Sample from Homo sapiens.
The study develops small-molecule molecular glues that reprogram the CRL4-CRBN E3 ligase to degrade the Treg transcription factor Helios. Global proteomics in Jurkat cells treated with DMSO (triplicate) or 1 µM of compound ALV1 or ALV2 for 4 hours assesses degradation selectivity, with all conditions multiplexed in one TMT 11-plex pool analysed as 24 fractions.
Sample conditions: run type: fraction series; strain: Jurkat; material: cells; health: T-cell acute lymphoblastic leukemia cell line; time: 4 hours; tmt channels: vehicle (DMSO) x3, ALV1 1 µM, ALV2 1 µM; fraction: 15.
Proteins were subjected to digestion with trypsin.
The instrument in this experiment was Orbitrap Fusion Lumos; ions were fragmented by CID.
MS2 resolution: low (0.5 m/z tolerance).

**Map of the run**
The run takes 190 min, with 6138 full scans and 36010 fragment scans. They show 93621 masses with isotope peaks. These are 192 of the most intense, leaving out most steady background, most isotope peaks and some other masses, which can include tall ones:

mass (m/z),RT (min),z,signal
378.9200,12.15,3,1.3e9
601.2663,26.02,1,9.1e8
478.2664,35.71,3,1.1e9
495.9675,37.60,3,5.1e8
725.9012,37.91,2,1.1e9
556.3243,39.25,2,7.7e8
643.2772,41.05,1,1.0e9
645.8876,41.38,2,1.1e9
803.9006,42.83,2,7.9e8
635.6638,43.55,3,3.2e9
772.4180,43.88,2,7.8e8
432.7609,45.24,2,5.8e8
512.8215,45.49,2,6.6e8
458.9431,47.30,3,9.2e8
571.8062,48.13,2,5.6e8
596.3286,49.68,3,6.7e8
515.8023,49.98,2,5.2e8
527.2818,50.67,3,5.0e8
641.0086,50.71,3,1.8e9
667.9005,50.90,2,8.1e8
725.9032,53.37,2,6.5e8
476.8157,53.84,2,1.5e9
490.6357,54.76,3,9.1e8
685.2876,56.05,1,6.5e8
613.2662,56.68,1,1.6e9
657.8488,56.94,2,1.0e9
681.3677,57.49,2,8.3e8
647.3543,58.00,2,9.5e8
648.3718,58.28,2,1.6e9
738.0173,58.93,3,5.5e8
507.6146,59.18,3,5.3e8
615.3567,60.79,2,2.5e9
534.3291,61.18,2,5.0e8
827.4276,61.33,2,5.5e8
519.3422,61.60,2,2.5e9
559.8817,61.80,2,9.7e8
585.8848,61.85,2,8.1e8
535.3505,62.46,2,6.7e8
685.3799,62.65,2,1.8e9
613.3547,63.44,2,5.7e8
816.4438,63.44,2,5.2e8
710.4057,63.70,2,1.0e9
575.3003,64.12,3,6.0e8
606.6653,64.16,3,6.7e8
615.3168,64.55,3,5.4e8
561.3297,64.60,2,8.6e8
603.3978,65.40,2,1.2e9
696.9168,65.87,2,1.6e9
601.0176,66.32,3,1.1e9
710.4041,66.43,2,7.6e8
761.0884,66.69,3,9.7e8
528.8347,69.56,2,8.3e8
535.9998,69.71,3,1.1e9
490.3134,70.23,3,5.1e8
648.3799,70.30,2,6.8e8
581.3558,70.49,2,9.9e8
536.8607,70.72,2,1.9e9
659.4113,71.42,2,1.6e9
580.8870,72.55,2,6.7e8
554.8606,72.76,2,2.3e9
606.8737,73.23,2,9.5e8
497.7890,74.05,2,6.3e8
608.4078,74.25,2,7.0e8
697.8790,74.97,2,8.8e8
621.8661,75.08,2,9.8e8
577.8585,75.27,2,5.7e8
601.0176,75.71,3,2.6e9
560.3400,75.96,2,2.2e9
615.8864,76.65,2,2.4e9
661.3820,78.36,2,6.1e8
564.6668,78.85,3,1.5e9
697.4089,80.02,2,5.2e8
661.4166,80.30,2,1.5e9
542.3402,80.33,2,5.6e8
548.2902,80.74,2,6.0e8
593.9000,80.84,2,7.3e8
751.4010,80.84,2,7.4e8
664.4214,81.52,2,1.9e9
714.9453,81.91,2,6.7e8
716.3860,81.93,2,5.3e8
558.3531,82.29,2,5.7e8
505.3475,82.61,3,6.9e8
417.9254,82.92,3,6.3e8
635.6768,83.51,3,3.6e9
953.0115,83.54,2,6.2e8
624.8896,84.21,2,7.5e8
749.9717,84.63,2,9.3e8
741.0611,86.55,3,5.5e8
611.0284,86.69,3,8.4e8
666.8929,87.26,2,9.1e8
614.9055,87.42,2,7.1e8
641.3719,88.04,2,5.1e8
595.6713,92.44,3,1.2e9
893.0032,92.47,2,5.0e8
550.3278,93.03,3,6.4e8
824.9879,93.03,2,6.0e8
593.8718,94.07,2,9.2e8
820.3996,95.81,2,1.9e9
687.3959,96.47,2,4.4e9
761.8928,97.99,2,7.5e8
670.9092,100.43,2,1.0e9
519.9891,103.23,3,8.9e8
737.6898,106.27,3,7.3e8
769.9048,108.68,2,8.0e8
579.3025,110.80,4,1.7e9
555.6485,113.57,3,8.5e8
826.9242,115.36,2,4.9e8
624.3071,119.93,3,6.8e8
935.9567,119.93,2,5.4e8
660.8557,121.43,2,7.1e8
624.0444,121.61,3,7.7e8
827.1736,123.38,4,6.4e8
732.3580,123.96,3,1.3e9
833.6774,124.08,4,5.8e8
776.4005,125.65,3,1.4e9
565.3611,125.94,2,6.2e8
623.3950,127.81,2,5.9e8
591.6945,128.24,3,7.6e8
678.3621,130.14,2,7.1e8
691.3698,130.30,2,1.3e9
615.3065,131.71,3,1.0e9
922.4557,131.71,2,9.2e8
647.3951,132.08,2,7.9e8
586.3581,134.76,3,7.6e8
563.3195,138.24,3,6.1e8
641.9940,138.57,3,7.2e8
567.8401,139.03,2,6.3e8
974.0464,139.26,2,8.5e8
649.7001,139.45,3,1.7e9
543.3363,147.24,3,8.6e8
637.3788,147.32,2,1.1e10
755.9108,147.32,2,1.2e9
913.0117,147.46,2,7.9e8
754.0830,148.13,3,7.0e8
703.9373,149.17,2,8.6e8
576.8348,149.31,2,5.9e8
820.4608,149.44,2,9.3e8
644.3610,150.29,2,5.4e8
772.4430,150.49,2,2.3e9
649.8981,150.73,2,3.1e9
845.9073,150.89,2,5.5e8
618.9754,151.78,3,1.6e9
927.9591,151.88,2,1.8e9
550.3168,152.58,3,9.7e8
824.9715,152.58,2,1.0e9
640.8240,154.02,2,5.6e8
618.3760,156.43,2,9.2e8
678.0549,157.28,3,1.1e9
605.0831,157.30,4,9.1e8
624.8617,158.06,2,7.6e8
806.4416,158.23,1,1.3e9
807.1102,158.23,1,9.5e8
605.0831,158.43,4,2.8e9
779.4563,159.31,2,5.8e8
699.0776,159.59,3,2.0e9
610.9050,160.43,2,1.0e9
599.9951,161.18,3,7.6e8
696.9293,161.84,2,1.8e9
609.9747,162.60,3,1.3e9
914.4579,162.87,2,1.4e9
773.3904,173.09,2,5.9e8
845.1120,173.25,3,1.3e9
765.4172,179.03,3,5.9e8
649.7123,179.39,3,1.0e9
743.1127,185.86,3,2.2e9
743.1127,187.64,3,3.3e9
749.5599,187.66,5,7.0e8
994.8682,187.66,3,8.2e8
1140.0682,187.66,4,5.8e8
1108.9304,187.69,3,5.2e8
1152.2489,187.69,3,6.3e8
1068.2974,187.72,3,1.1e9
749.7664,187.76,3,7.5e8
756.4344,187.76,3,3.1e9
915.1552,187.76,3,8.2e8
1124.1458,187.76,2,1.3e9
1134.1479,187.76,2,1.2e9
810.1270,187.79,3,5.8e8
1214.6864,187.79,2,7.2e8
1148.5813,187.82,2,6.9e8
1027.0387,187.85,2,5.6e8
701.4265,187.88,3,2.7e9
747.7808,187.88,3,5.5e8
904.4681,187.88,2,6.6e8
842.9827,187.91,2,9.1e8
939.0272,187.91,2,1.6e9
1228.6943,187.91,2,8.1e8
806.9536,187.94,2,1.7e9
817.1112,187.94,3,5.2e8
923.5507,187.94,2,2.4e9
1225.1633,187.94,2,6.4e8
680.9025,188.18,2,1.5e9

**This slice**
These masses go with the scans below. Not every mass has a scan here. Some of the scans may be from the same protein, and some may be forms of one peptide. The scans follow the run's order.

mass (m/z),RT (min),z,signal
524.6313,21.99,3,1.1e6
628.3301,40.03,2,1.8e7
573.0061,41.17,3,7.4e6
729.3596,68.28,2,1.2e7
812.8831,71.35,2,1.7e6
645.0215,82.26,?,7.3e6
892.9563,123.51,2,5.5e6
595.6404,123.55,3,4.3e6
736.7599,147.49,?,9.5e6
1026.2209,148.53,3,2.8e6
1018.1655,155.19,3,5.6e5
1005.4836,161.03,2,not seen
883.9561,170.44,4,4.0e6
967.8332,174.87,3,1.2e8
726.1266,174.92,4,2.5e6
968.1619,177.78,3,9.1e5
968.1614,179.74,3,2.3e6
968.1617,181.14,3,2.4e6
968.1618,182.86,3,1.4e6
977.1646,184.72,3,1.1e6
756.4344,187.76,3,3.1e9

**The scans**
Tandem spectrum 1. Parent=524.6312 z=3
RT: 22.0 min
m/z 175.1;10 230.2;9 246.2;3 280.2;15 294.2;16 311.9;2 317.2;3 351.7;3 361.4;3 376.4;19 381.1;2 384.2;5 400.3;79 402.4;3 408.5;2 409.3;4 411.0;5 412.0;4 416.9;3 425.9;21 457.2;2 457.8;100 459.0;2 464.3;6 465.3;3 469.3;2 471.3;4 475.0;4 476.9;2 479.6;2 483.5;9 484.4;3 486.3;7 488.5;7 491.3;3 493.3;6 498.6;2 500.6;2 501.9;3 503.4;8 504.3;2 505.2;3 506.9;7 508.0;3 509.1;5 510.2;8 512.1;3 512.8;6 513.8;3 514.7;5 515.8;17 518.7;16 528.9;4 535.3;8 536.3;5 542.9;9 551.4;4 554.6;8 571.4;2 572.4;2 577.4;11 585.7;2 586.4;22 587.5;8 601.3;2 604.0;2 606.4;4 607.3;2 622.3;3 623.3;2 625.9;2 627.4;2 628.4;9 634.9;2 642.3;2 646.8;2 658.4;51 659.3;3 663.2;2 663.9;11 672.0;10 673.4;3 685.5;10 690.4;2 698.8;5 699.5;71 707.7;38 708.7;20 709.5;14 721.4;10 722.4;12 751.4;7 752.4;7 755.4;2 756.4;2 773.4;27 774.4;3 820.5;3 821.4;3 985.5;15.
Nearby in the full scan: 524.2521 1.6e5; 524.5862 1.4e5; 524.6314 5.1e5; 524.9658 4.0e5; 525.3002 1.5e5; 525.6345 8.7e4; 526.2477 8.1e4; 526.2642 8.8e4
What each peak is: 175.1 is y1 +R, 601.3 is y5, 658.4 is y6 +G, 773.4 is y7 +D, 985.5 is y9 +PD, 294.2 is b1²⁺ +(tmt)-K(tmt), 400.3 is b3²⁺ +PD, 457.8 is b4²⁺ +D, 542.9 is b6²⁺ +GI, 586.4 is b7²⁺ +S, 699.5 is b9²⁺ +PE, 577.4 is b7-H2O²⁺, 518.7 is precursor-H2O³⁺, 659.3 is y6 isotope, 774.4 is y7 isotope
Interpretation: (tmt)-K(tmt)PDDGISPER
Probability: 99%
Other possibilities: none
From: Far upstream element-binding protein 3 (FUBP3, Q96I24)

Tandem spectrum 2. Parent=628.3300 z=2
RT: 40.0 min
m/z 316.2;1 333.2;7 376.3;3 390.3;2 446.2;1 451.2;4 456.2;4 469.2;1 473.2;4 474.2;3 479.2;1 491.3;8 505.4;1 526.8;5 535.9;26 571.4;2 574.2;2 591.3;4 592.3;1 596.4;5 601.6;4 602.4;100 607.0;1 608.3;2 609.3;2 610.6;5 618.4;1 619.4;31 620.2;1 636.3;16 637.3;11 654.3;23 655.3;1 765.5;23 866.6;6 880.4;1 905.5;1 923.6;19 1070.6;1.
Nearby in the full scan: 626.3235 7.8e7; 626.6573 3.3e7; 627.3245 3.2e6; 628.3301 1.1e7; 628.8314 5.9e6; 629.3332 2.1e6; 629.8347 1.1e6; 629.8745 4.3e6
What each peak is: 376.3 is y1 +K(tmt), 505.4 is y2 +E, 602.4 is y3 +P, 765.5 is y4 +Y, 866.6 is y5 +T, 923.6 is y6 +G, 535.9 is y7²⁺ +F, 333.2 is b3 +NAF, 390.3 is b4 +G, 491.3 is b5 +T, 654.3 is b6 +Y, 880.4 is b8 +PE, 526.8 is y7-H2O²⁺, 473.2 is b5-H2O, 636.3 is b6-H2O, 619.4 is precursor-H2O²⁺, 655.3 is b6 isotope
Interpretation: NAFGTYPEK(tmt)
Probability: 99%
Other possibilities: none
From: Transcription factor 7 (TCF7, P36402)

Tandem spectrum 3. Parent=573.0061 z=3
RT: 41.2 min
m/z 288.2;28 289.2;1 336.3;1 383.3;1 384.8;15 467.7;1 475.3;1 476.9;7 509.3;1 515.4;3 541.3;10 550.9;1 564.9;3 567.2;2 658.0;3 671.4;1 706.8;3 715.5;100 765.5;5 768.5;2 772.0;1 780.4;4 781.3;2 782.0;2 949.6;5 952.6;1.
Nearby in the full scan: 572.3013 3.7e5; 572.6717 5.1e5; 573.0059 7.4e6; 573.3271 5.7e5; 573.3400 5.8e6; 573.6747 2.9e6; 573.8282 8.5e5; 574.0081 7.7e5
What each peak is: 384.8 is y5²⁺, 952.6 is y7 +PS, 476.9 is y7²⁺, 541.3 is y8²⁺ +Q, 765.5 is b6, 949.6 is b8 +PS
Interpretation: (tmt)-AAAPPQPSPPPTK(tmt)
Probability: 90%
Other possibilities: none
From: Transcription initiation factor TFIID subunit 6 (TAF6, P49848)

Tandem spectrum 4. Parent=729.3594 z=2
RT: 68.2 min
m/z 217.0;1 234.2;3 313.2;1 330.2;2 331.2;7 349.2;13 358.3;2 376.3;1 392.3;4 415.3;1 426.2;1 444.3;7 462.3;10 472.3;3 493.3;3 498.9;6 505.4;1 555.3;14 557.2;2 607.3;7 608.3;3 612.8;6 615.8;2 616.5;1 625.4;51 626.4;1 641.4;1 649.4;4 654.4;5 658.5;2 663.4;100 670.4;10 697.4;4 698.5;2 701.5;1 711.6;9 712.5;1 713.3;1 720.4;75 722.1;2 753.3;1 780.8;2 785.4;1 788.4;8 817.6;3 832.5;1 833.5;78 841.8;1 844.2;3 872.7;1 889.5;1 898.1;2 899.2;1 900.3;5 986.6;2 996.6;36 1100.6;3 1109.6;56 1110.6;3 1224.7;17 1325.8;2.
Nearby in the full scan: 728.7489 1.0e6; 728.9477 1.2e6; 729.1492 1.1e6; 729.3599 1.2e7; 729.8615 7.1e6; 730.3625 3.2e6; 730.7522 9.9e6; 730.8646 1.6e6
What each peak is: 234.2 is y2 +TN, 349.2 is y3 +D, 462.3 is y4 +I, 625.4 is y5 +Y, 788.4 is y6 +Y, 986.6 is y8 +PT, 1100.6 is y10 +GG, 358.3 is b1 +(tmt)-Q, 472.3 is b3 +GG, 670.4 is b5 +PT, 833.5 is b6 +Y, 996.6 is b7 +Y, 1109.6 is b8 +I, 1224.7 is b9 +D, 1325.8 is b10 +T, 331.2 is y3-H2O, 607.3 is y5-H2O, 720.4 is precursor-H2O²⁺, 626.4 is y5 isotope, 1110.6 is b8 isotope
Interpretation: (tmt)-QGGPTYYIDTN
Probability: 99%
Other possibilities: none
From: Actin-like protein 6A (ACTL6A, O96019)

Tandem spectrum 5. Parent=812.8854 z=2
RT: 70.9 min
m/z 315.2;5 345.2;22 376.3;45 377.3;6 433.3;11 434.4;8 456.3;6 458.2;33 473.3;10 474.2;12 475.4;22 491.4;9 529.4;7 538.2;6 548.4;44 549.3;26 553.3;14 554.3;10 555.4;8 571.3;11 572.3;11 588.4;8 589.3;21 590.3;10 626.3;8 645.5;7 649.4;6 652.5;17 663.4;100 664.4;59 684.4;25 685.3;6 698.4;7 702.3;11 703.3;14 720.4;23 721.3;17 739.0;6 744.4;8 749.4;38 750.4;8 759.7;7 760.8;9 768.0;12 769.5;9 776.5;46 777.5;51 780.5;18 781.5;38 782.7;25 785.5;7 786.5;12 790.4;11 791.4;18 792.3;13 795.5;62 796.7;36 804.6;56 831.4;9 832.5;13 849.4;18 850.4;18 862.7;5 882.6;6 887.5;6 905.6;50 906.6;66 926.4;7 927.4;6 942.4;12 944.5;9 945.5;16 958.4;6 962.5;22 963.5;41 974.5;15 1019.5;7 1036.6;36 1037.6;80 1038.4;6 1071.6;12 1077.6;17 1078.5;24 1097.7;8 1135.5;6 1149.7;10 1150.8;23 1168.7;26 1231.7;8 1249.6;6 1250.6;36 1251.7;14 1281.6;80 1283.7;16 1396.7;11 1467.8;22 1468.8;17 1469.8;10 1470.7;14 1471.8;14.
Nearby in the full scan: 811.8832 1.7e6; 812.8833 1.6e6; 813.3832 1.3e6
What each peak is: 376.3 is y1 +K(tmt), 491.4 is y2 +D, 548.4 is y3 +G, 663.4 is y4 +D, 776.5 is y5 +I, 905.6 is y6 +E, 1036.6 is y7 +M, 1149.7 is y8 +L, 1250.6 is y9 +T, 589.3 is b6, 720.4 is b7 +M, 849.4 is b8 +E, 962.5 is b9 +I, 1077.6 is b10 +D, 1249.6 is b12 +GD, 645.5 is y4-H2O, 887.5 is y6-H2O, 1019.5 is y7-NH3, 458.2 is b5-H2O, 571.3 is b6-H2O, 702.3 is b7-H2O, 831.4 is b8-H2O, 944.5 is b9-H2O, 377.3 is y1 isotope, 590.3 is b6 isotope, 1251.7 is y9 isotope
Interpretation: DDGSTLMEIDGDK(tmt)
Probability: 99%
Other possibilities: none
From: Actin-like protein 6A (ACTL6A, O96019)

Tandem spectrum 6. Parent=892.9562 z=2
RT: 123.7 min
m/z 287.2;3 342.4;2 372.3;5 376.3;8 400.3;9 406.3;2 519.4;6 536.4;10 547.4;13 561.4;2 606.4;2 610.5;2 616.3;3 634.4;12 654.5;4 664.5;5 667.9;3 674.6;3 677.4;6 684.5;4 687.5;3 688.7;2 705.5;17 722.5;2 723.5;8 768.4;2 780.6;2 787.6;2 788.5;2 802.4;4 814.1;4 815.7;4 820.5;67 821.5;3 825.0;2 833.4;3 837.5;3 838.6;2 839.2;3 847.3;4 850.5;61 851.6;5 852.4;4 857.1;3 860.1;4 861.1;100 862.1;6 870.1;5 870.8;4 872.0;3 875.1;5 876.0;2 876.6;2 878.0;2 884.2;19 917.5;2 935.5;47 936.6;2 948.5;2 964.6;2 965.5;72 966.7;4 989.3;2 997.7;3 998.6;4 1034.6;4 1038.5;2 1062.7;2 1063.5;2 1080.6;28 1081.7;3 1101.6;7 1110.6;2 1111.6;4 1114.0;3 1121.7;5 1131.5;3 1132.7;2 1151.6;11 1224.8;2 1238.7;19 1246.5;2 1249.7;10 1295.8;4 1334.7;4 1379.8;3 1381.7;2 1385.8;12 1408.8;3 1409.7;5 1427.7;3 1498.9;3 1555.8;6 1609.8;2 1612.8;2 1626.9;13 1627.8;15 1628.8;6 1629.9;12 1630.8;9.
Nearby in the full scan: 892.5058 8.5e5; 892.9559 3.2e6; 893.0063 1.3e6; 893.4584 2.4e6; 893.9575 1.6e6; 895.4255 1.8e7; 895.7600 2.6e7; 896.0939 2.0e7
What each peak is: 376.3 is y1 +K(tmt), 536.4 is y2 +C(cam), 664.5 is y3 +Q, 850.5 is y4 +W, 965.5 is y5 +D, 1080.6 is y6 +N(deam), 1151.6 is y7 +A, 1238.7 is y8 +S, 1385.8 is y9 +F, 1498.9 is y10 +L, 287.2 is b1 +(tmt)-G, 400.3 is b2 +L, 547.4 is b3 +F, 634.4 is b4 +S, 705.5 is b5 +A, 820.5 is b6 +N(deam), 935.5 is b7 +D, 1121.7 is b8 +W, 1249.7 is b9 +Q, 1409.7 is b10 +C(cam), 833.4 is y4-NH3, 948.5 is y5-NH3, 616.3 is b4-H2O, 687.5 is b5-H2O, 802.4 is b6-H2O, 372.3 is a2, 884.2 is precursor-H2O²⁺, 821.5 is b6 isotope, 851.6 is y4 isotope, 936.6 is b7 isotope, 966.7 is y5 isotope, 1081.7 is y6 isotope
Interpretation: (tmt)-GLFSAN(deam)DWQC(cam)K(tmt)
Probability: 99%
Other possibilities: none
From: Zinc finger Ran-binding domain-containing protein 2 (ZRANB2, O95218)

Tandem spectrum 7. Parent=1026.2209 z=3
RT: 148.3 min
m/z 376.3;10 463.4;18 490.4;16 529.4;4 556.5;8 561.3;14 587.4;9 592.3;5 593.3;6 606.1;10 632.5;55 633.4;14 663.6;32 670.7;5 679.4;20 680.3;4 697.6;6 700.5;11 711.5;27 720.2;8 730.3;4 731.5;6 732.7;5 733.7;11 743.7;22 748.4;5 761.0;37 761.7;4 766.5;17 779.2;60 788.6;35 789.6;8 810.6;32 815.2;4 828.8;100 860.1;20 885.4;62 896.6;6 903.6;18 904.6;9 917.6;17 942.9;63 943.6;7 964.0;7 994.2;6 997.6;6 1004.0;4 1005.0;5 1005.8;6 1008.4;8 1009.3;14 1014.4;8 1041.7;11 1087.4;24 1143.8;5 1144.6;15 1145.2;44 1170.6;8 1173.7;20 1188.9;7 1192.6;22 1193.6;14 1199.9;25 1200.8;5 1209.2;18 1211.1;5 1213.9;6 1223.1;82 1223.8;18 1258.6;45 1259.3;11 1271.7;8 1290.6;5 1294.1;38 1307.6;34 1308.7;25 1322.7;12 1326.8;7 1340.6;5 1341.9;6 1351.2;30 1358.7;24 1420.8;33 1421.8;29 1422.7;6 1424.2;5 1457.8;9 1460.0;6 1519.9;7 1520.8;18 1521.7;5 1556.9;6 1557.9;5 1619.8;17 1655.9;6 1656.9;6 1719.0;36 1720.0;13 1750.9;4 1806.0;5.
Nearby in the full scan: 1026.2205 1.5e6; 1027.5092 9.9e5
What each peak is: 376.3 is y1 +K(tmt), 490.4 is y2 +N, 561.3 is y3 +A, 632.5 is y4 +A, 731.5 is y5 +V, 788.6 is y6 +G, 903.6 is y7 +D, 1192.6 is y9 +C(cam)E, 1307.6 is y10 +D, 1420.8 is y11 +L, 1519.9 is y12 +V, 1750.9 is y14 +C(cam)A, 587.4 is b1 +(tmt)-K(tmt), 700.5 is b2 +I, 997.6 is b5 +PSL, 1326.8 is b8 +N(deam)VD, 828.8 is b11²⁺ +C(cam)AV, 885.4 is b12²⁺ +L, 942.9 is b13²⁺ +D, 1145.2 is b16²⁺ +C(cam)ED, 1173.7 is b17²⁺ +G, 1223.1 is b18²⁺ +V, 1258.6 is b19²⁺ +A, 1294.1 is b20²⁺ +A, 1351.2 is b21²⁺ +N, 1290.6 is y10-NH3, 633.4 is y4 isotope, 789.6 is y6 isotope, 904.6 is y7 isotope, 1193.6 is y9 isotope, 1308.7 is y10 isotope, 1421.8 is y11 isotope
Interpretation: (tmt)-K(tmt)IPSLN(deam)VDC(cam)AVLDC(cam)EDGVAANK(tmt)
Probability: 90%
Other possibilities: none
From: Citramalyl-CoA lyase, mitochondrial (CLYBL, Q8N0X4)

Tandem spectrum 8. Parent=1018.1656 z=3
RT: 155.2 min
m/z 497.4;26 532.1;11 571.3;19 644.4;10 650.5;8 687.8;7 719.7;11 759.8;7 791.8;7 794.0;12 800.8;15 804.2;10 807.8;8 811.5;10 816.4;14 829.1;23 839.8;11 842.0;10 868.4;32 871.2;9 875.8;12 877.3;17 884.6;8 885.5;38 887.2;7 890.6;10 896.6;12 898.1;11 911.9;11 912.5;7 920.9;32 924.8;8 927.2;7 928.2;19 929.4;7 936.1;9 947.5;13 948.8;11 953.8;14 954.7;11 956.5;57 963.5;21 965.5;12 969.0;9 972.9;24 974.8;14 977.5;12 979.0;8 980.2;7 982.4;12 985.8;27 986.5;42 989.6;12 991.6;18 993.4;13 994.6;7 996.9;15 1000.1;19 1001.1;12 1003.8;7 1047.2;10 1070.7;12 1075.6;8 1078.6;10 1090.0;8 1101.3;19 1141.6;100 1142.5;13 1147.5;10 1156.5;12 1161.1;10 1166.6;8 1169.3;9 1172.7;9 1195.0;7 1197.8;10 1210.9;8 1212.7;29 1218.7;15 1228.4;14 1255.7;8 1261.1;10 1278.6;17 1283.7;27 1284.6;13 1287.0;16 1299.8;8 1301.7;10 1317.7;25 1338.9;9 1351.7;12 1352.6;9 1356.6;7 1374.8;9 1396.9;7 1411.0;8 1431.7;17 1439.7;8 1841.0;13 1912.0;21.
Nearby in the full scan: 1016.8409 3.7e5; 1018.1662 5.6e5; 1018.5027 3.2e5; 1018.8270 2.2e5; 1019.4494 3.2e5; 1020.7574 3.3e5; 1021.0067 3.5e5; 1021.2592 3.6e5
What each peak is: 497.4 is y5, 644.4 is y6 +F, 816.4 is y8 +GD, 1141.6 is y11 +PDL, 571.3 is y11²⁺, 1212.7 is y12 +A, 1283.7 is y13 +A, 1396.9 is y14 +L, 811.5 is y17²⁺ +PAG, 839.8 is y18²⁺ +G, 868.4 is y19²⁺ +G, 953.8 is y21²⁺ +GL, 1090.0 is y25²⁺, 1218.7 is y29²⁺, 1147.5 is b11, 1317.7 is b13 +GL, 1374.8 is b14 +G, 687.8 is b14²⁺, 1431.7 is b15 +G, 829.1 is b18²⁺ +PAG, 885.5 is b19²⁺ +L, 1841.0 is b20 +A, 920.9 is b20²⁺, 1912.0 is b21 +A, 956.5 is b21²⁺, 1278.6 is b27²⁺, 1439.7 is b31²⁺, 1299.8 is b13-H2O, 1356.6 is b14-H2O, 947.5 is b21-H2O²⁺, 1142.5 is y11 isotope, 1284.6 is y13 isotope
Interpretation: (tmt)-EEESGGGGGSAGLGGPAGLAAPDLGDFPPAGR
Probability: 99%
Other possibilities: none
From: Zinc finger CCHC domain-containing protein 3 (ZCCHC3, Q9NUD5)

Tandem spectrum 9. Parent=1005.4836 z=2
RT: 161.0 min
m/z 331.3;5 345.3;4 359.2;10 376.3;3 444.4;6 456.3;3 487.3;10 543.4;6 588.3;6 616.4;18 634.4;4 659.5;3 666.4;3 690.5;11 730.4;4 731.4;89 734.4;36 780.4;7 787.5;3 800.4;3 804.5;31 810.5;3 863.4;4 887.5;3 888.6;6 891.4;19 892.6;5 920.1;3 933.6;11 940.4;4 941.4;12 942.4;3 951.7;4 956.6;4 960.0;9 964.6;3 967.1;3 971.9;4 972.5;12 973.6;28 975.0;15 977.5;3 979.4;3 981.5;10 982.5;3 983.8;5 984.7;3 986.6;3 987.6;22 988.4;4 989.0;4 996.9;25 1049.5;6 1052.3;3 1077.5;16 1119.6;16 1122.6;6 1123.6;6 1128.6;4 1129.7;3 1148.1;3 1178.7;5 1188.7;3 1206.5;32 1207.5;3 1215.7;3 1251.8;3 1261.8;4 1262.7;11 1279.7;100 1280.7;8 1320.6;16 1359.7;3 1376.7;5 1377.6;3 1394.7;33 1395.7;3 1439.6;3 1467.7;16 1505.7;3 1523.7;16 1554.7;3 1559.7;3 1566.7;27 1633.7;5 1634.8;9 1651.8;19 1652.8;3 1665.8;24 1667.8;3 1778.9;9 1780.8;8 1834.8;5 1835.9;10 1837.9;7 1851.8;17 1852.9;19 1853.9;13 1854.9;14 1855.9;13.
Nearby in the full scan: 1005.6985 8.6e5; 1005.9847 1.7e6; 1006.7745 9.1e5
What each peak is: 345.3 is y3 +LGR, 444.4 is y4 +V, 543.4 is y5 +V, 690.5 is y6 +F, 804.5 is y7 +N, 933.6 is y8 +E, 1119.6 is y9 +W, 1279.7 is y10 +C(cam), 1394.7 is y11 +D, 1523.7 is y12 +E, 1651.8 is y13 +Q, 359.2 is b1 +(tmt)-E, 487.3 is b2 +Q, 616.4 is b3 +E, 731.4 is b4 +D, 891.4 is b5 +C(cam), 1077.5 is b6 +W, 1206.5 is b7 +E, 1320.6 is b8 +N, 1467.7 is b9 +F, 1566.7 is b10 +V, 1665.8 is b11 +V, 1778.9 is b12 +L, 1835.9 is b13 +G, 787.5 is y7-NH3, 1262.7 is y10-NH3, 1376.7 is y11-H2O, 1505.7 is y12-H2O, 1633.7 is y13-H2O, 1634.8 is y13-NH3, 331.3 is a1, 588.3 is a3, 863.4 is a5, 1049.5 is a6, 1439.6 is a9, 892.6 is b5 isotope, 1207.5 is b7 isotope, 1280.7 is y10 isotope, 1395.7 is y11 isotope, 1652.8 is y13 isotope
Interpretation: (tmt)-EQEDC(cam)WENFVVLGR
Probability: 99%
Other possibilities: none
From: Zinc finger CCHC domain-containing protein 3 (ZCCHC3, Q9NUD5)

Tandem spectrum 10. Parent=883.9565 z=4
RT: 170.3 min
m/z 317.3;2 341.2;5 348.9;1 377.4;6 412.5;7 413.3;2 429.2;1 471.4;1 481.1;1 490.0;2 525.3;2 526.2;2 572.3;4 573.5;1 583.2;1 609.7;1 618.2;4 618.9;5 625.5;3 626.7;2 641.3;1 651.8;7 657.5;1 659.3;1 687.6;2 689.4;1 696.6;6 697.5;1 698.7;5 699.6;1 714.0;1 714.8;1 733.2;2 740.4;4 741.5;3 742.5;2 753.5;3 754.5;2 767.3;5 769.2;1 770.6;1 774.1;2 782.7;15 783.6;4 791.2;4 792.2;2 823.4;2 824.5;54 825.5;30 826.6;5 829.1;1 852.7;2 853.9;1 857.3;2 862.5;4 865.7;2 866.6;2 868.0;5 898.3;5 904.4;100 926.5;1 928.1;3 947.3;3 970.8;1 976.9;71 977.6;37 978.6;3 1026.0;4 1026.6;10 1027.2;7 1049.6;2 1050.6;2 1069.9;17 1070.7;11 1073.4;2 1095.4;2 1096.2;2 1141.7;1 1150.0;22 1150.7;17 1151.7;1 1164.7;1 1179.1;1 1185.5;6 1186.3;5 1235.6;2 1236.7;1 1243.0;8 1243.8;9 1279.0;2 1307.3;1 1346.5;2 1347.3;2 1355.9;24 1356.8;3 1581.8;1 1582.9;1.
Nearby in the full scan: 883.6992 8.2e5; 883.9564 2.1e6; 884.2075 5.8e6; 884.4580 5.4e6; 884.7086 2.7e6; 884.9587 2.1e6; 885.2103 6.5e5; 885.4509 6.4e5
What each peak is: 976.9 is y16²⁺, 1069.9 is y18²⁺ +SV, 1150.0 is y19²⁺ +C(cam), 1185.5 is y20²⁺ +A, 317.3 is b1 +(tmt)-S, 625.5 is b5, 696.6 is b6 +A, 753.5 is b7 +G, 824.5 is b8 +A, 1049.6 is b11 +PGA, 782.7 is b16-H2O²⁺, 1243.0 is y21²⁺ or y9, 697.5 is b6 isotope, 754.5 is b7 isotope, 825.5 is b8 isotope
Interpretation: (tmt)-SPGPGAGAPGADAC(cam)SVPVSEIIAVEETDVHGK(tmt)
Probability: 99%
Other possibilities: none
From: Ceramide kinase (CERK, Q8TCT0)

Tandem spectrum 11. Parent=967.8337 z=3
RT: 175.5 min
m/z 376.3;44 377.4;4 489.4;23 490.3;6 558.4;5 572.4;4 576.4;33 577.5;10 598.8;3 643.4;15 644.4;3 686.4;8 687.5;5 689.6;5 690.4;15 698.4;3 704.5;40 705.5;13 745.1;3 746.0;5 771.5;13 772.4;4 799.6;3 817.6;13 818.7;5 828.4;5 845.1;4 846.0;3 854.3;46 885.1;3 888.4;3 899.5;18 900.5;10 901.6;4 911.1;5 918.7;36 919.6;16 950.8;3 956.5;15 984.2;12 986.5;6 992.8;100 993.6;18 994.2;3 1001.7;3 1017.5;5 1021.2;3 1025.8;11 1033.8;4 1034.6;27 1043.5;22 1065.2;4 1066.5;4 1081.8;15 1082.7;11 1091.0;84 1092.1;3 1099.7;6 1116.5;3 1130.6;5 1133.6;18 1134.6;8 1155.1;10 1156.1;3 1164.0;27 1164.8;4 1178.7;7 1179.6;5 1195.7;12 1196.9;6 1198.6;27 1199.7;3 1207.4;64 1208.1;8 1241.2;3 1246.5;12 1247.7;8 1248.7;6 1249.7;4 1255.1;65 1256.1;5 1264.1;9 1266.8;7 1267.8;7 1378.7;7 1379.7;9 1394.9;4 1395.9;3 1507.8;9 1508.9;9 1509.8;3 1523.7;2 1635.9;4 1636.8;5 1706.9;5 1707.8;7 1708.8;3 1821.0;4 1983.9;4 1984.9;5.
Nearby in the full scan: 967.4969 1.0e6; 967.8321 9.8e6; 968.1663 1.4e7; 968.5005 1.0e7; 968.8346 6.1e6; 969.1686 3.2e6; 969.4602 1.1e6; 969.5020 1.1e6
What each peak is: 376.3 is y1 +K(tmt), 489.4 is y2 +L, 576.4 is y3 +S, 704.5 is y4 +Q, 817.6 is y5 +I, 918.7 is y6 +T, 1081.8 is y7 +Y, 1195.7 is y8 +N, 1266.8 is y9 +A, 1394.9 is y10 +Q, 1523.7 is y11 +E, 885.1 is y13²⁺ +NM, 572.4 is b3 +(tmt)-DNL, 643.4 is b4 +A, 771.5 is b5 +Q, 899.5 is b6 +Q, 986.5 is b7 +S, 1133.6 is b8 +F, 1378.7 is b10 +NM, 1507.8 is b11 +E, 1635.9 is b12 +Q, 1706.9 is b13 +A, 854.3 is b13²⁺, 1821.0 is b14 +N, 911.1 is b14²⁺, 1983.9 is b15 +Y, 992.8 is b15²⁺, 1099.7 is b17²⁺ +TI, 1164.0 is b18²⁺ +Q, 1207.4 is b19²⁺ +S, 1264.1 is b20²⁺ +L, 558.4 is y3-H2O, 686.4 is y4-H2O, 799.6 is y5-H2O, 1178.7 is y8-NH3, 1116.5 is b8-NH3, 845.1 is b13-H2O²⁺, 1255.1 is b20-H2O²⁺ or b20-NH3²⁺, 377.4 is y1 isotope, 490.3 is y2 isotope, 577.5 is y3 isotope, 644.4 is b4 isotope, 705.5 is y4 isotope, 772.4 is b5 isotope, 900.5 is b6 isotope, 919.6 is y6 isotope, 1082.7 is y7 isotope, 1134.6 is b8 isotope, 1179.6 is y8-NH3 isotope, 1196.9 is y8 isotope, 1395.9 is y10 isotope, 1508.9 is b11 isotope, 1984.9 is b15 isotope
Interpretation: (tmt)-DNLAQQSFNMEQANYTIQSLK(tmt)
Probability: 99%
Other possibilities: none
From: Charged multivesicular body protein 5 (CHMP5, Q9NZZ3)

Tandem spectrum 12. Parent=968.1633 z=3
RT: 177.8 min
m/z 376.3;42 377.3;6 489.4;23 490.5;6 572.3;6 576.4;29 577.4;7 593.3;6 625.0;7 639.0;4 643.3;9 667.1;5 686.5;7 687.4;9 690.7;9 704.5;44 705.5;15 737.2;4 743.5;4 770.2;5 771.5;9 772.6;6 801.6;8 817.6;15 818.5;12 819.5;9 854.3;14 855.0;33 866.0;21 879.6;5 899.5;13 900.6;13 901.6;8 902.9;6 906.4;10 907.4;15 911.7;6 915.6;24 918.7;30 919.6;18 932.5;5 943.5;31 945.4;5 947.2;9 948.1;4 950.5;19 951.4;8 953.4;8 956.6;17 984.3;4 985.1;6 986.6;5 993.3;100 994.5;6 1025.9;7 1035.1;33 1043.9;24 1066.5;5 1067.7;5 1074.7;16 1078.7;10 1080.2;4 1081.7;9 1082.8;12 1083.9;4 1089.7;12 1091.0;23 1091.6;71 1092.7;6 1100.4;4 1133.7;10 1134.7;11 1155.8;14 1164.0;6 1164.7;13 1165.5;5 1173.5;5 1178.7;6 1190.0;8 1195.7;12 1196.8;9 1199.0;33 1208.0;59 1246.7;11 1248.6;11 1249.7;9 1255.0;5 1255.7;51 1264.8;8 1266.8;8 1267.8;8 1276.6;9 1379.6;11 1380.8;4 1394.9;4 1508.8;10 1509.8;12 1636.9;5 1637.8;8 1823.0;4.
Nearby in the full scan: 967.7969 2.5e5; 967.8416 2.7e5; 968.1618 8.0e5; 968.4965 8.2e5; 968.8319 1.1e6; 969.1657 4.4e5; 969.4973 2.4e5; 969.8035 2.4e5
Relative to scan 11, the neutral mass is about 0.99 Da heavier. Shared peaks include that scan's y3, y4, y5, y6, y7, y8, y9 and y10.
What each peak is: 376.3 is y1 +K(tmt), 489.4 is y2 +L, 576.4 is y3 +S, 704.5 is y4 +Q, 817.6 is y5 +I, 918.7 is y6 +T, 1081.7 is y7 +Y, 1195.7 is y8 +N, 1266.8 is y9 +A, 1394.9 is y10 +Q, 1066.5 is y16²⁺, 572.3 is b3 +(tmt)-DNL, 643.3 is b4 +A, 771.5 is b5 +Q, 899.5 is b6 +Q, 986.6 is b7 +S, 1133.7 is b8 +F, 1248.6 is b9 +N(deam), 1379.6 is b10 +M, 690.7 is b10²⁺, 1508.8 is b11 +E, 854.3 is b13²⁺ +QA, 911.7 is b14²⁺ +N, 993.3 is b15²⁺ +Y, 1043.9 is b16²⁺ +T, 1164.0 is b18²⁺ +IQ, 1208.0 is b19²⁺ +S, 686.5 is y4-H2O, 687.4 is y4-NH3, 1178.7 is y8-NH3, 743.5 is a5, 377.3 is y1 isotope, 490.5 is y2 isotope, 577.4 is y3 isotope, 705.5 is y4 isotope, 772.6 is b5 isotope, 919.6 is y6 isotope, 1196.8 is y8 isotope, 1249.7 is b9 isotope, 1267.8 is y9 isotope, 1380.8 is b10 isotope, 1509.8 is b11 isotope
Interpretation: (tmt)-DNLAQQSFN(deam)MEQANYTIQSLK(tmt)
Probability: 95%
Other possibilities: none
From: Charged multivesicular body protein 5 (CHMP5, Q9NZZ3)

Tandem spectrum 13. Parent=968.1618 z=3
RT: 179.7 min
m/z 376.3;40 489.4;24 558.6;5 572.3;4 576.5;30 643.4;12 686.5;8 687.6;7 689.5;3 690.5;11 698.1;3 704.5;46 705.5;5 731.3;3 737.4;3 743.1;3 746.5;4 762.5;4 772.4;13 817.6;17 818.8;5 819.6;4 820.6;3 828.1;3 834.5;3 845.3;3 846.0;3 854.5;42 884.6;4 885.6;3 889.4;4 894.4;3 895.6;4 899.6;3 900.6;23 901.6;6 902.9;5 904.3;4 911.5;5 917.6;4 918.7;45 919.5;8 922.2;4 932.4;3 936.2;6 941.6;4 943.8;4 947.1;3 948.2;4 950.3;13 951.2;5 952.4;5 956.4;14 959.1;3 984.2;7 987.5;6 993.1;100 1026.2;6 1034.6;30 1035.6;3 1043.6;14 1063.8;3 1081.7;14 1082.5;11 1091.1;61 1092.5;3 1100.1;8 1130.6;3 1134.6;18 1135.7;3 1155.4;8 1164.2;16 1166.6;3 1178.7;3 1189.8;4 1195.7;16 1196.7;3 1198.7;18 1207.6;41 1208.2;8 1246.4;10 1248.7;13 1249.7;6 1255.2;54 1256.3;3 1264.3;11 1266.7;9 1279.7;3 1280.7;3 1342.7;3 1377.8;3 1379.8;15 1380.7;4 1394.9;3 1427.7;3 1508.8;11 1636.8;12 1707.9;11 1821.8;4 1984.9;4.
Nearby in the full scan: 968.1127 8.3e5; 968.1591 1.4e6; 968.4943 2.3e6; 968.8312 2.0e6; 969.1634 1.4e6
The same precursor as scan 12, but 2 min later. A modification may sit on another residue here, which would move the fragments between the two sites. Recurring here: scan 12's y3, y4, y5, y6, y7, y8, y9 and y10.
What each peak is: 376.3 is y1 +K(tmt), 489.4 is y2 +L, 576.5 is y3 +S, 704.5 is y4 +Q, 817.6 is y5 +I, 918.7 is y6 +T, 1081.7 is y7 +Y, 1195.7 is y8 +N, 1266.7 is y9 +A, 1394.9 is y10 +Q, 698.1 is y10²⁺, 762.5 is y11²⁺ +E, 828.1 is y12²⁺ +M, 1130.6 is y17²⁺, 1279.7 is y20²⁺ +NLA, 572.3 is b3 +(tmt)-DNL, 643.4 is b4 +A, 772.4 is b5 +Q(deam), 900.6 is b6 +Q, 987.5 is b7 +S, 1134.6 is b8 +F, 1248.7 is b9 +N, 1379.8 is b10 +M, 690.5 is b10²⁺, 1508.8 is b11 +E, 1636.8 is b12 +Q, 1707.9 is b13 +A, 854.5 is b13²⁺, 1821.8 is b14 +N, 911.5 is b14²⁺, 1984.9 is b15 +Y, 993.1 is b15²⁺, 1043.6 is b16²⁺ +T, 1100.1 is b17²⁺ +I, 1164.2 is b18²⁺ +Q, 1207.6 is b19²⁺ +S, 1264.3 is b20²⁺ +L, 686.5 is y4-H2O, 1063.8 is y7-H2O, 1178.7 is y8-NH3, 1377.8 is y10-NH3, 1034.6 is b16-H2O²⁺, 1091.1 is b17-H2O²⁺, 1198.7 is b19-H2O²⁺, 1255.2 is b20-H2O²⁺, 705.5 is y4 isotope, 818.8 is y5 isotope, 919.5 is y6 isotope, 1082.5 is y7 isotope, 1135.7 is b8 isotope, 1196.7 is y8 isotope, 1249.7 is b9 isotope, 1380.7 is b10 isotope
Interpretation: (tmt)-DNLAQ(deam)QSFNMEQANYTIQSLK(tmt)
Probability: 85%
Other possibilities: (tmt)-DNLAQQ(deam)SFNMEQANYTIQSLK(tmt) 10%
From: Charged multivesicular body protein 5 (CHMP5, Q9NZZ3)

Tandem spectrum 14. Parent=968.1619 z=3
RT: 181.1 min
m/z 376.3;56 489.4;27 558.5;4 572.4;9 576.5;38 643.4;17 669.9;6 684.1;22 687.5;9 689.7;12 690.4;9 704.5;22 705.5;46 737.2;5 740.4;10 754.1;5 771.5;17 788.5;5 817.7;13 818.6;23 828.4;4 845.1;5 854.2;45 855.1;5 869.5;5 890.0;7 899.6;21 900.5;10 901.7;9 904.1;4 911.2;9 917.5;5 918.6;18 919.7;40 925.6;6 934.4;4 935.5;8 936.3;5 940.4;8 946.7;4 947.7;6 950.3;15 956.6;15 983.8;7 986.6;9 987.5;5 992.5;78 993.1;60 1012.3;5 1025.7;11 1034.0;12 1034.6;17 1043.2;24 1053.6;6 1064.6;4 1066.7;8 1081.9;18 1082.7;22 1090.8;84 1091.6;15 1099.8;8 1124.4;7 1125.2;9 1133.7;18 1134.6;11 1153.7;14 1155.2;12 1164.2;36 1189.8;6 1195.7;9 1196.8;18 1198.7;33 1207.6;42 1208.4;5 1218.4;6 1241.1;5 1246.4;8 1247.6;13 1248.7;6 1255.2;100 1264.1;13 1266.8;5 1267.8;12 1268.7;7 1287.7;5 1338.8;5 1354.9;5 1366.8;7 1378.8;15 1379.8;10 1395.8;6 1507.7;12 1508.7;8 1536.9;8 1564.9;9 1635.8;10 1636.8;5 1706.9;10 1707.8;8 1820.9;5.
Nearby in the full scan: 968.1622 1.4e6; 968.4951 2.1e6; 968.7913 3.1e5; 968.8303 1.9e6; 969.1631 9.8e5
Same precursor as scan 13. A modification may sit on another residue here, which would move the fragments between the two sites. Shared peaks include scan 13's b17²⁺, b18²⁺, b19²⁺, b20²⁺, y1, y2, y3 and y12²⁺.
What each peak is: 376.3 is y1 +K(tmt), 489.4 is y2 +L, 576.5 is y3 +S, 705.5 is y4 +Q(deam), 818.6 is y5 +I, 919.7 is y6 +T, 1082.7 is y7 +Y, 1196.8 is y8 +N, 1267.8 is y9 +A, 1395.8 is y10 +Q, 828.4 is y12²⁺ +ME, 1066.7 is y16²⁺, 572.4 is b3 +(tmt)-DNL, 643.4 is b4 +A, 771.5 is b5 +Q, 899.6 is b6 +Q, 986.6 is b7 +S, 1133.7 is b8 +F, 1247.6 is b9 +N, 1378.8 is b10 +M, 1507.7 is b11 +E, 1635.8 is b12 +Q, 1706.9 is b13 +A, 854.2 is b13²⁺, 1820.9 is b14 +N, 911.2 is b14²⁺, 992.5 is b15²⁺ +Y, 1043.2 is b16²⁺ +T, 1099.8 is b17²⁺ +I, 1164.2 is b18²⁺ +Q(deam), 1207.6 is b19²⁺ +S, 1264.1 is b20²⁺ +L, 558.5 is y3-H2O, 687.5 is y4-H2O, 1064.6 is y7-H2O, 754.1 is y11-H2O²⁺, 845.1 is b13-H2O²⁺, 1090.8 is b17-H2O²⁺, 1155.2 is b18-H2O²⁺, 1198.7 is b19-H2O²⁺, 1255.2 is b20-H2O²⁺, 689.7 is y10-H2O²⁺ or b10²⁺, 900.5 is b6 isotope, 987.5 is b7 isotope, 1134.6 is b8 isotope, 1248.7 is b9 isotope, 1268.7 is y9 isotope, 1379.8 is b10 isotope, 1508.7 is b11 isotope, 1636.8 is b12 isotope, 1707.8 is b13 isotope
Interpretation: (tmt)-DNLAQQSFNMEQANYTIQ(deam)SLK(tmt)
Probability: 55%
Other possibilities: (tmt)-DNLAQQSFNMEQAN(deam)YTIQSLK(tmt) 25%; (tmt)-DNLAQQSFNMEQ(deam)ANYTIQSLK(tmt) 15%
From: Charged multivesicular body protein 5 (CHMP5, Q9NZZ3)

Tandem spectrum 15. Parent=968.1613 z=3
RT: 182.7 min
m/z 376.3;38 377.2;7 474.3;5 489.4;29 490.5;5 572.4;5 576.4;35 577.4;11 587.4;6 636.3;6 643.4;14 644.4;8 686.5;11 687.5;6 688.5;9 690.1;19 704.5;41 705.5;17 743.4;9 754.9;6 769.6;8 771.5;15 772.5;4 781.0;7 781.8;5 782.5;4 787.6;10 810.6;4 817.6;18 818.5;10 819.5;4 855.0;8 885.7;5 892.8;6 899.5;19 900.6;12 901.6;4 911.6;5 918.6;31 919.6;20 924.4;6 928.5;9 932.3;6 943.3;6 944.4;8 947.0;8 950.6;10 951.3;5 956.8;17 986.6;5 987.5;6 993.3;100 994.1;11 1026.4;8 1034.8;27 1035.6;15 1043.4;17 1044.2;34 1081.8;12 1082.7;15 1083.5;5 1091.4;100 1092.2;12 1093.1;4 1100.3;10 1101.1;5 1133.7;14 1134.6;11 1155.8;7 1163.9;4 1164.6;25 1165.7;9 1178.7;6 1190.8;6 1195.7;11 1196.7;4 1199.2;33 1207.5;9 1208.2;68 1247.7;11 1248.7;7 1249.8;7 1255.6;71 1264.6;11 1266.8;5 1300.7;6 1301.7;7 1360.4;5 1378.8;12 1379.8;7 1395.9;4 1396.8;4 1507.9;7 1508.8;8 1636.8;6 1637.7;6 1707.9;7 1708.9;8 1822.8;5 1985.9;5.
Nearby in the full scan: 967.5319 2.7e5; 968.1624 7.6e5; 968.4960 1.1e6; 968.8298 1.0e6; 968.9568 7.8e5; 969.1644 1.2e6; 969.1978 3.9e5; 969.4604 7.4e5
The same precursor as scan 13, but 3 min later. A modification may sit on another residue here, which would move the fragments between the two sites. Recurring here: that scan's y2, y3, y4, y5, y6, y7, y8 and y9.
What each peak is: 376.3 is y1 +K(tmt), 489.4 is y2 +L, 576.4 is y3 +S, 704.5 is y4 +Q, 817.6 is y5 +I, 918.6 is y6 +T, 1081.8 is y7 +Y, 1195.7 is y8 +N, 1266.8 is y9 +A, 885.7 is y13²⁺, 572.4 is b3 +(tmt)-DNL, 643.4 is b4 +A, 771.5 is b5 +Q, 899.5 is b6 +Q, 986.6 is b7 +S, 1133.7 is b8 +F, 1508.8 is b11 +N(deam)ME, 754.9 is b11²⁺, 1636.8 is b12 +Q, 1707.9 is b13 +A, 911.6 is b14²⁺ +N, 993.3 is b15²⁺ +Y, 1043.4 is b16²⁺ +T, 1100.3 is b17²⁺ +I, 1207.5 is b19²⁺ +QS, 686.5 is y4-H2O, 1178.7 is y8-NH3, 1091.4 is b17-H2O²⁺, 743.4 is a5, 377.2 is y1 isotope, 490.5 is y2 isotope, 577.4 is y3 isotope, 705.5 is y4 isotope, 772.5 is b5 isotope, 818.5 is y5 isotope, 919.6 is y6 isotope, 1134.6 is b8 isotope, 1196.7 is y8 isotope, 1637.7 is b12 isotope, 1708.9 is b13 isotope
Interpretation: (tmt)-DNLAQQSFN(deam)MEQANYTIQSLK(tmt)
Probability: 65%
Other possibilities: (tmt)-DNLAQQSFNMEQ(deam)ANYTIQSLK(tmt) 25%
From: Charged multivesicular body protein 5 (CHMP5, Q9NZZ3)

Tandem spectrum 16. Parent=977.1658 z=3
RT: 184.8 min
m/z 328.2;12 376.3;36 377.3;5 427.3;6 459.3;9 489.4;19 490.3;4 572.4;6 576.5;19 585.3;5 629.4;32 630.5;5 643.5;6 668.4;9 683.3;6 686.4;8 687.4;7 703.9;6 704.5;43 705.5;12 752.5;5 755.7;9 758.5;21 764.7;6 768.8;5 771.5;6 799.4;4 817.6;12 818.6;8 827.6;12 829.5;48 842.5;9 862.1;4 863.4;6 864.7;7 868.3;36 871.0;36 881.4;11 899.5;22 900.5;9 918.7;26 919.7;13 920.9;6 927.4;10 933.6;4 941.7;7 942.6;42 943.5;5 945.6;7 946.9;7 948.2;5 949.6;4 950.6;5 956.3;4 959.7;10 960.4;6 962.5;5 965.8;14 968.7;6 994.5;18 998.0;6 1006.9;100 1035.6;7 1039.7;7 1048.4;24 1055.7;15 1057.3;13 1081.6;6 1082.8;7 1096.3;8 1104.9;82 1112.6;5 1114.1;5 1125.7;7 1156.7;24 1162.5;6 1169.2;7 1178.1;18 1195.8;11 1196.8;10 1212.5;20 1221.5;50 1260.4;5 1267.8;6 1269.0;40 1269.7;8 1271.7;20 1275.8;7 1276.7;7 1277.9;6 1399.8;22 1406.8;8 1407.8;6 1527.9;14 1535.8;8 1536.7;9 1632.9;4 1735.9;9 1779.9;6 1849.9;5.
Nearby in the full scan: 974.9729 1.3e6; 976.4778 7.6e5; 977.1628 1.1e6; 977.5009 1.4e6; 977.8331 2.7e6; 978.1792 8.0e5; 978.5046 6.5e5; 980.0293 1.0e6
Against scan 11, this peptide measures about 28.00 Da heavier. The peaks in common include scan 11's y1, y2, y3, y4, y5, y6, y7 and y8. Shifted by that mass, divided by the ion's charge: scan 11's b10 to 1406.8, b11 to 1535.8, b13²⁺ to 868.3, b15²⁺ to 1006.9, b19²⁺ to 1221.5.
What each peak is: 376.3 is y1 +K(tmt), 489.4 is y2 +L, 576.5 is y3 +S, 704.5 is y4 +Q, 817.6 is y5 +I, 918.7 is y6 +T, 1081.6 is y7 +Y, 1195.8 is y8 +N, 459.3 is b2 +(tmt)-DN, 572.4 is b3 +L, 643.5 is b4 +A, 771.5 is b5 +Q, 899.5 is b6 +Q, 1275.8 is b9 +S(fo)FN, 1406.8 is b10 +M, 703.9 is b10²⁺, 1535.8 is b11 +E, 868.3 is b13²⁺ +QA, 1006.9 is b15²⁺ +NY, 1057.3 is b16²⁺ +T, 1221.5 is b19²⁺ +IQS, 686.4 is y4-H2O, 949.6 is y14-H2O²⁺, 881.4 is b6-H2O, 377.3 is y1 isotope, 490.3 is y2 isotope, 705.5 is y4 isotope, 818.6 is y5 isotope, 900.5 is b6 isotope, 919.7 is y6 isotope, 1407.8 is b10 isotope, 1536.7 is b11 isotope
Interpretation: (tmt)-DNLAQQS(fo)FNMEQANYTIQSLK(tmt)
Probability: 80%
Other possibilities: another sequence or form 20%
From: Charged multivesicular body protein 5 (CHMP5, Q9NZZ3), if the peptide is right

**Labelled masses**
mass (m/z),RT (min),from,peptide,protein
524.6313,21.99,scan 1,(tmt)-K(tmt)PDDGISPER,FUBP3
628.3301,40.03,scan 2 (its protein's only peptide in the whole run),NAFGTYPEK(tmt),TCF7 (rests on one peptide)
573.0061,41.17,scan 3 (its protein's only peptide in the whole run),(tmt)-AAAPPQPSPPPTK(tmt),TAF6 (rests on one peptide)
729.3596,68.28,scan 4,(tmt)-QGGPTYYIDTN,ACTL6A
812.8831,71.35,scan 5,DDGSTLMEIDGDK(tmt),ACTL6A
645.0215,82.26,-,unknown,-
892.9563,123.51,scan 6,(tmt)-GLFSAN(deam)DWQC(cam)K(tmt),ZRANB2
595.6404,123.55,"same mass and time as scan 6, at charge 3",(tmt)-GLFSAN(deam)DWQC(cam)K(tmt),ZRANB2
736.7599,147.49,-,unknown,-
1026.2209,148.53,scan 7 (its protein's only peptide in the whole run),(tmt)-K(tmt)IPSLN(deam)VDC(cam)AVLDC(cam)EDGVAANK(tmt),CLYBL (rests on one peptide)
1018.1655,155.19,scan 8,(tmt)-EEESGGGGGSAGLGGPAGLAAPDLGDFPPAGR,ZCCHC3
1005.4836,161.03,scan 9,(tmt)-EQEDC(cam)WENFVVLGR,ZCCHC3
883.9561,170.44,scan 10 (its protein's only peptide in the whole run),(tmt)-SPGPGAGAPGADAC(cam)SVPVSEIIAVEETDVHGK(tmt),CERK (rests on one peptide)
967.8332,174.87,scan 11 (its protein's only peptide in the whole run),(tmt)-DNLAQQSFNMEQANYTIQSLK(tmt),CHMP5 (rests on one peptide)
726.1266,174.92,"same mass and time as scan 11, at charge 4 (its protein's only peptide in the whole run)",(tmt)-DNLAQQSFNMEQANYTIQSLK(tmt),CHMP5 (rests on one peptide)
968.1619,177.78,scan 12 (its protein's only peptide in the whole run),(tmt)-DNLAQQSFN(deam)MEQANYTIQSLK(tmt),CHMP5 (rests on one peptide)
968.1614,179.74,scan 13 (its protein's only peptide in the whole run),(tmt)-DNLAQ(deam)QSFNMEQANYTIQSLK(tmt) (site uncertain),CHMP5 (rests on one peptide)
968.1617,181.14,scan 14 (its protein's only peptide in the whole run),(tmt)-DNLAQQSFNMEQANYTIQ(deam)SLK(tmt) (site uncertain),CHMP5 (rests on one peptide)
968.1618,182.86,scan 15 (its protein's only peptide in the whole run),(tmt)-DNLAQQSFN(deam)MEQANYTIQSLK(tmt) (site uncertain),CHMP5 (rests on one peptide)
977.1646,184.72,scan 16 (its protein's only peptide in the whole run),(tmt)-DNLAQQS(fo)FNMEQANYTIQSLK(tmt) (uncertain),"CHMP5, if the peptide is right (rests on one peptide)"
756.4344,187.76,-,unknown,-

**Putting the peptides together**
- Scans 4 and 5: 2 peptides of Actin-like protein 6A (ACTL6A, O96019). These scans cover residues 48-60 and 63-73 of its 429 residues.
- Scans 8 and 9: 2 peptides of Zinc finger CCHC domain-containing protein 3 (ZCCHC3, Q9NUD5). These scans cover residues 63-94 and 234-247 of its 403 residues.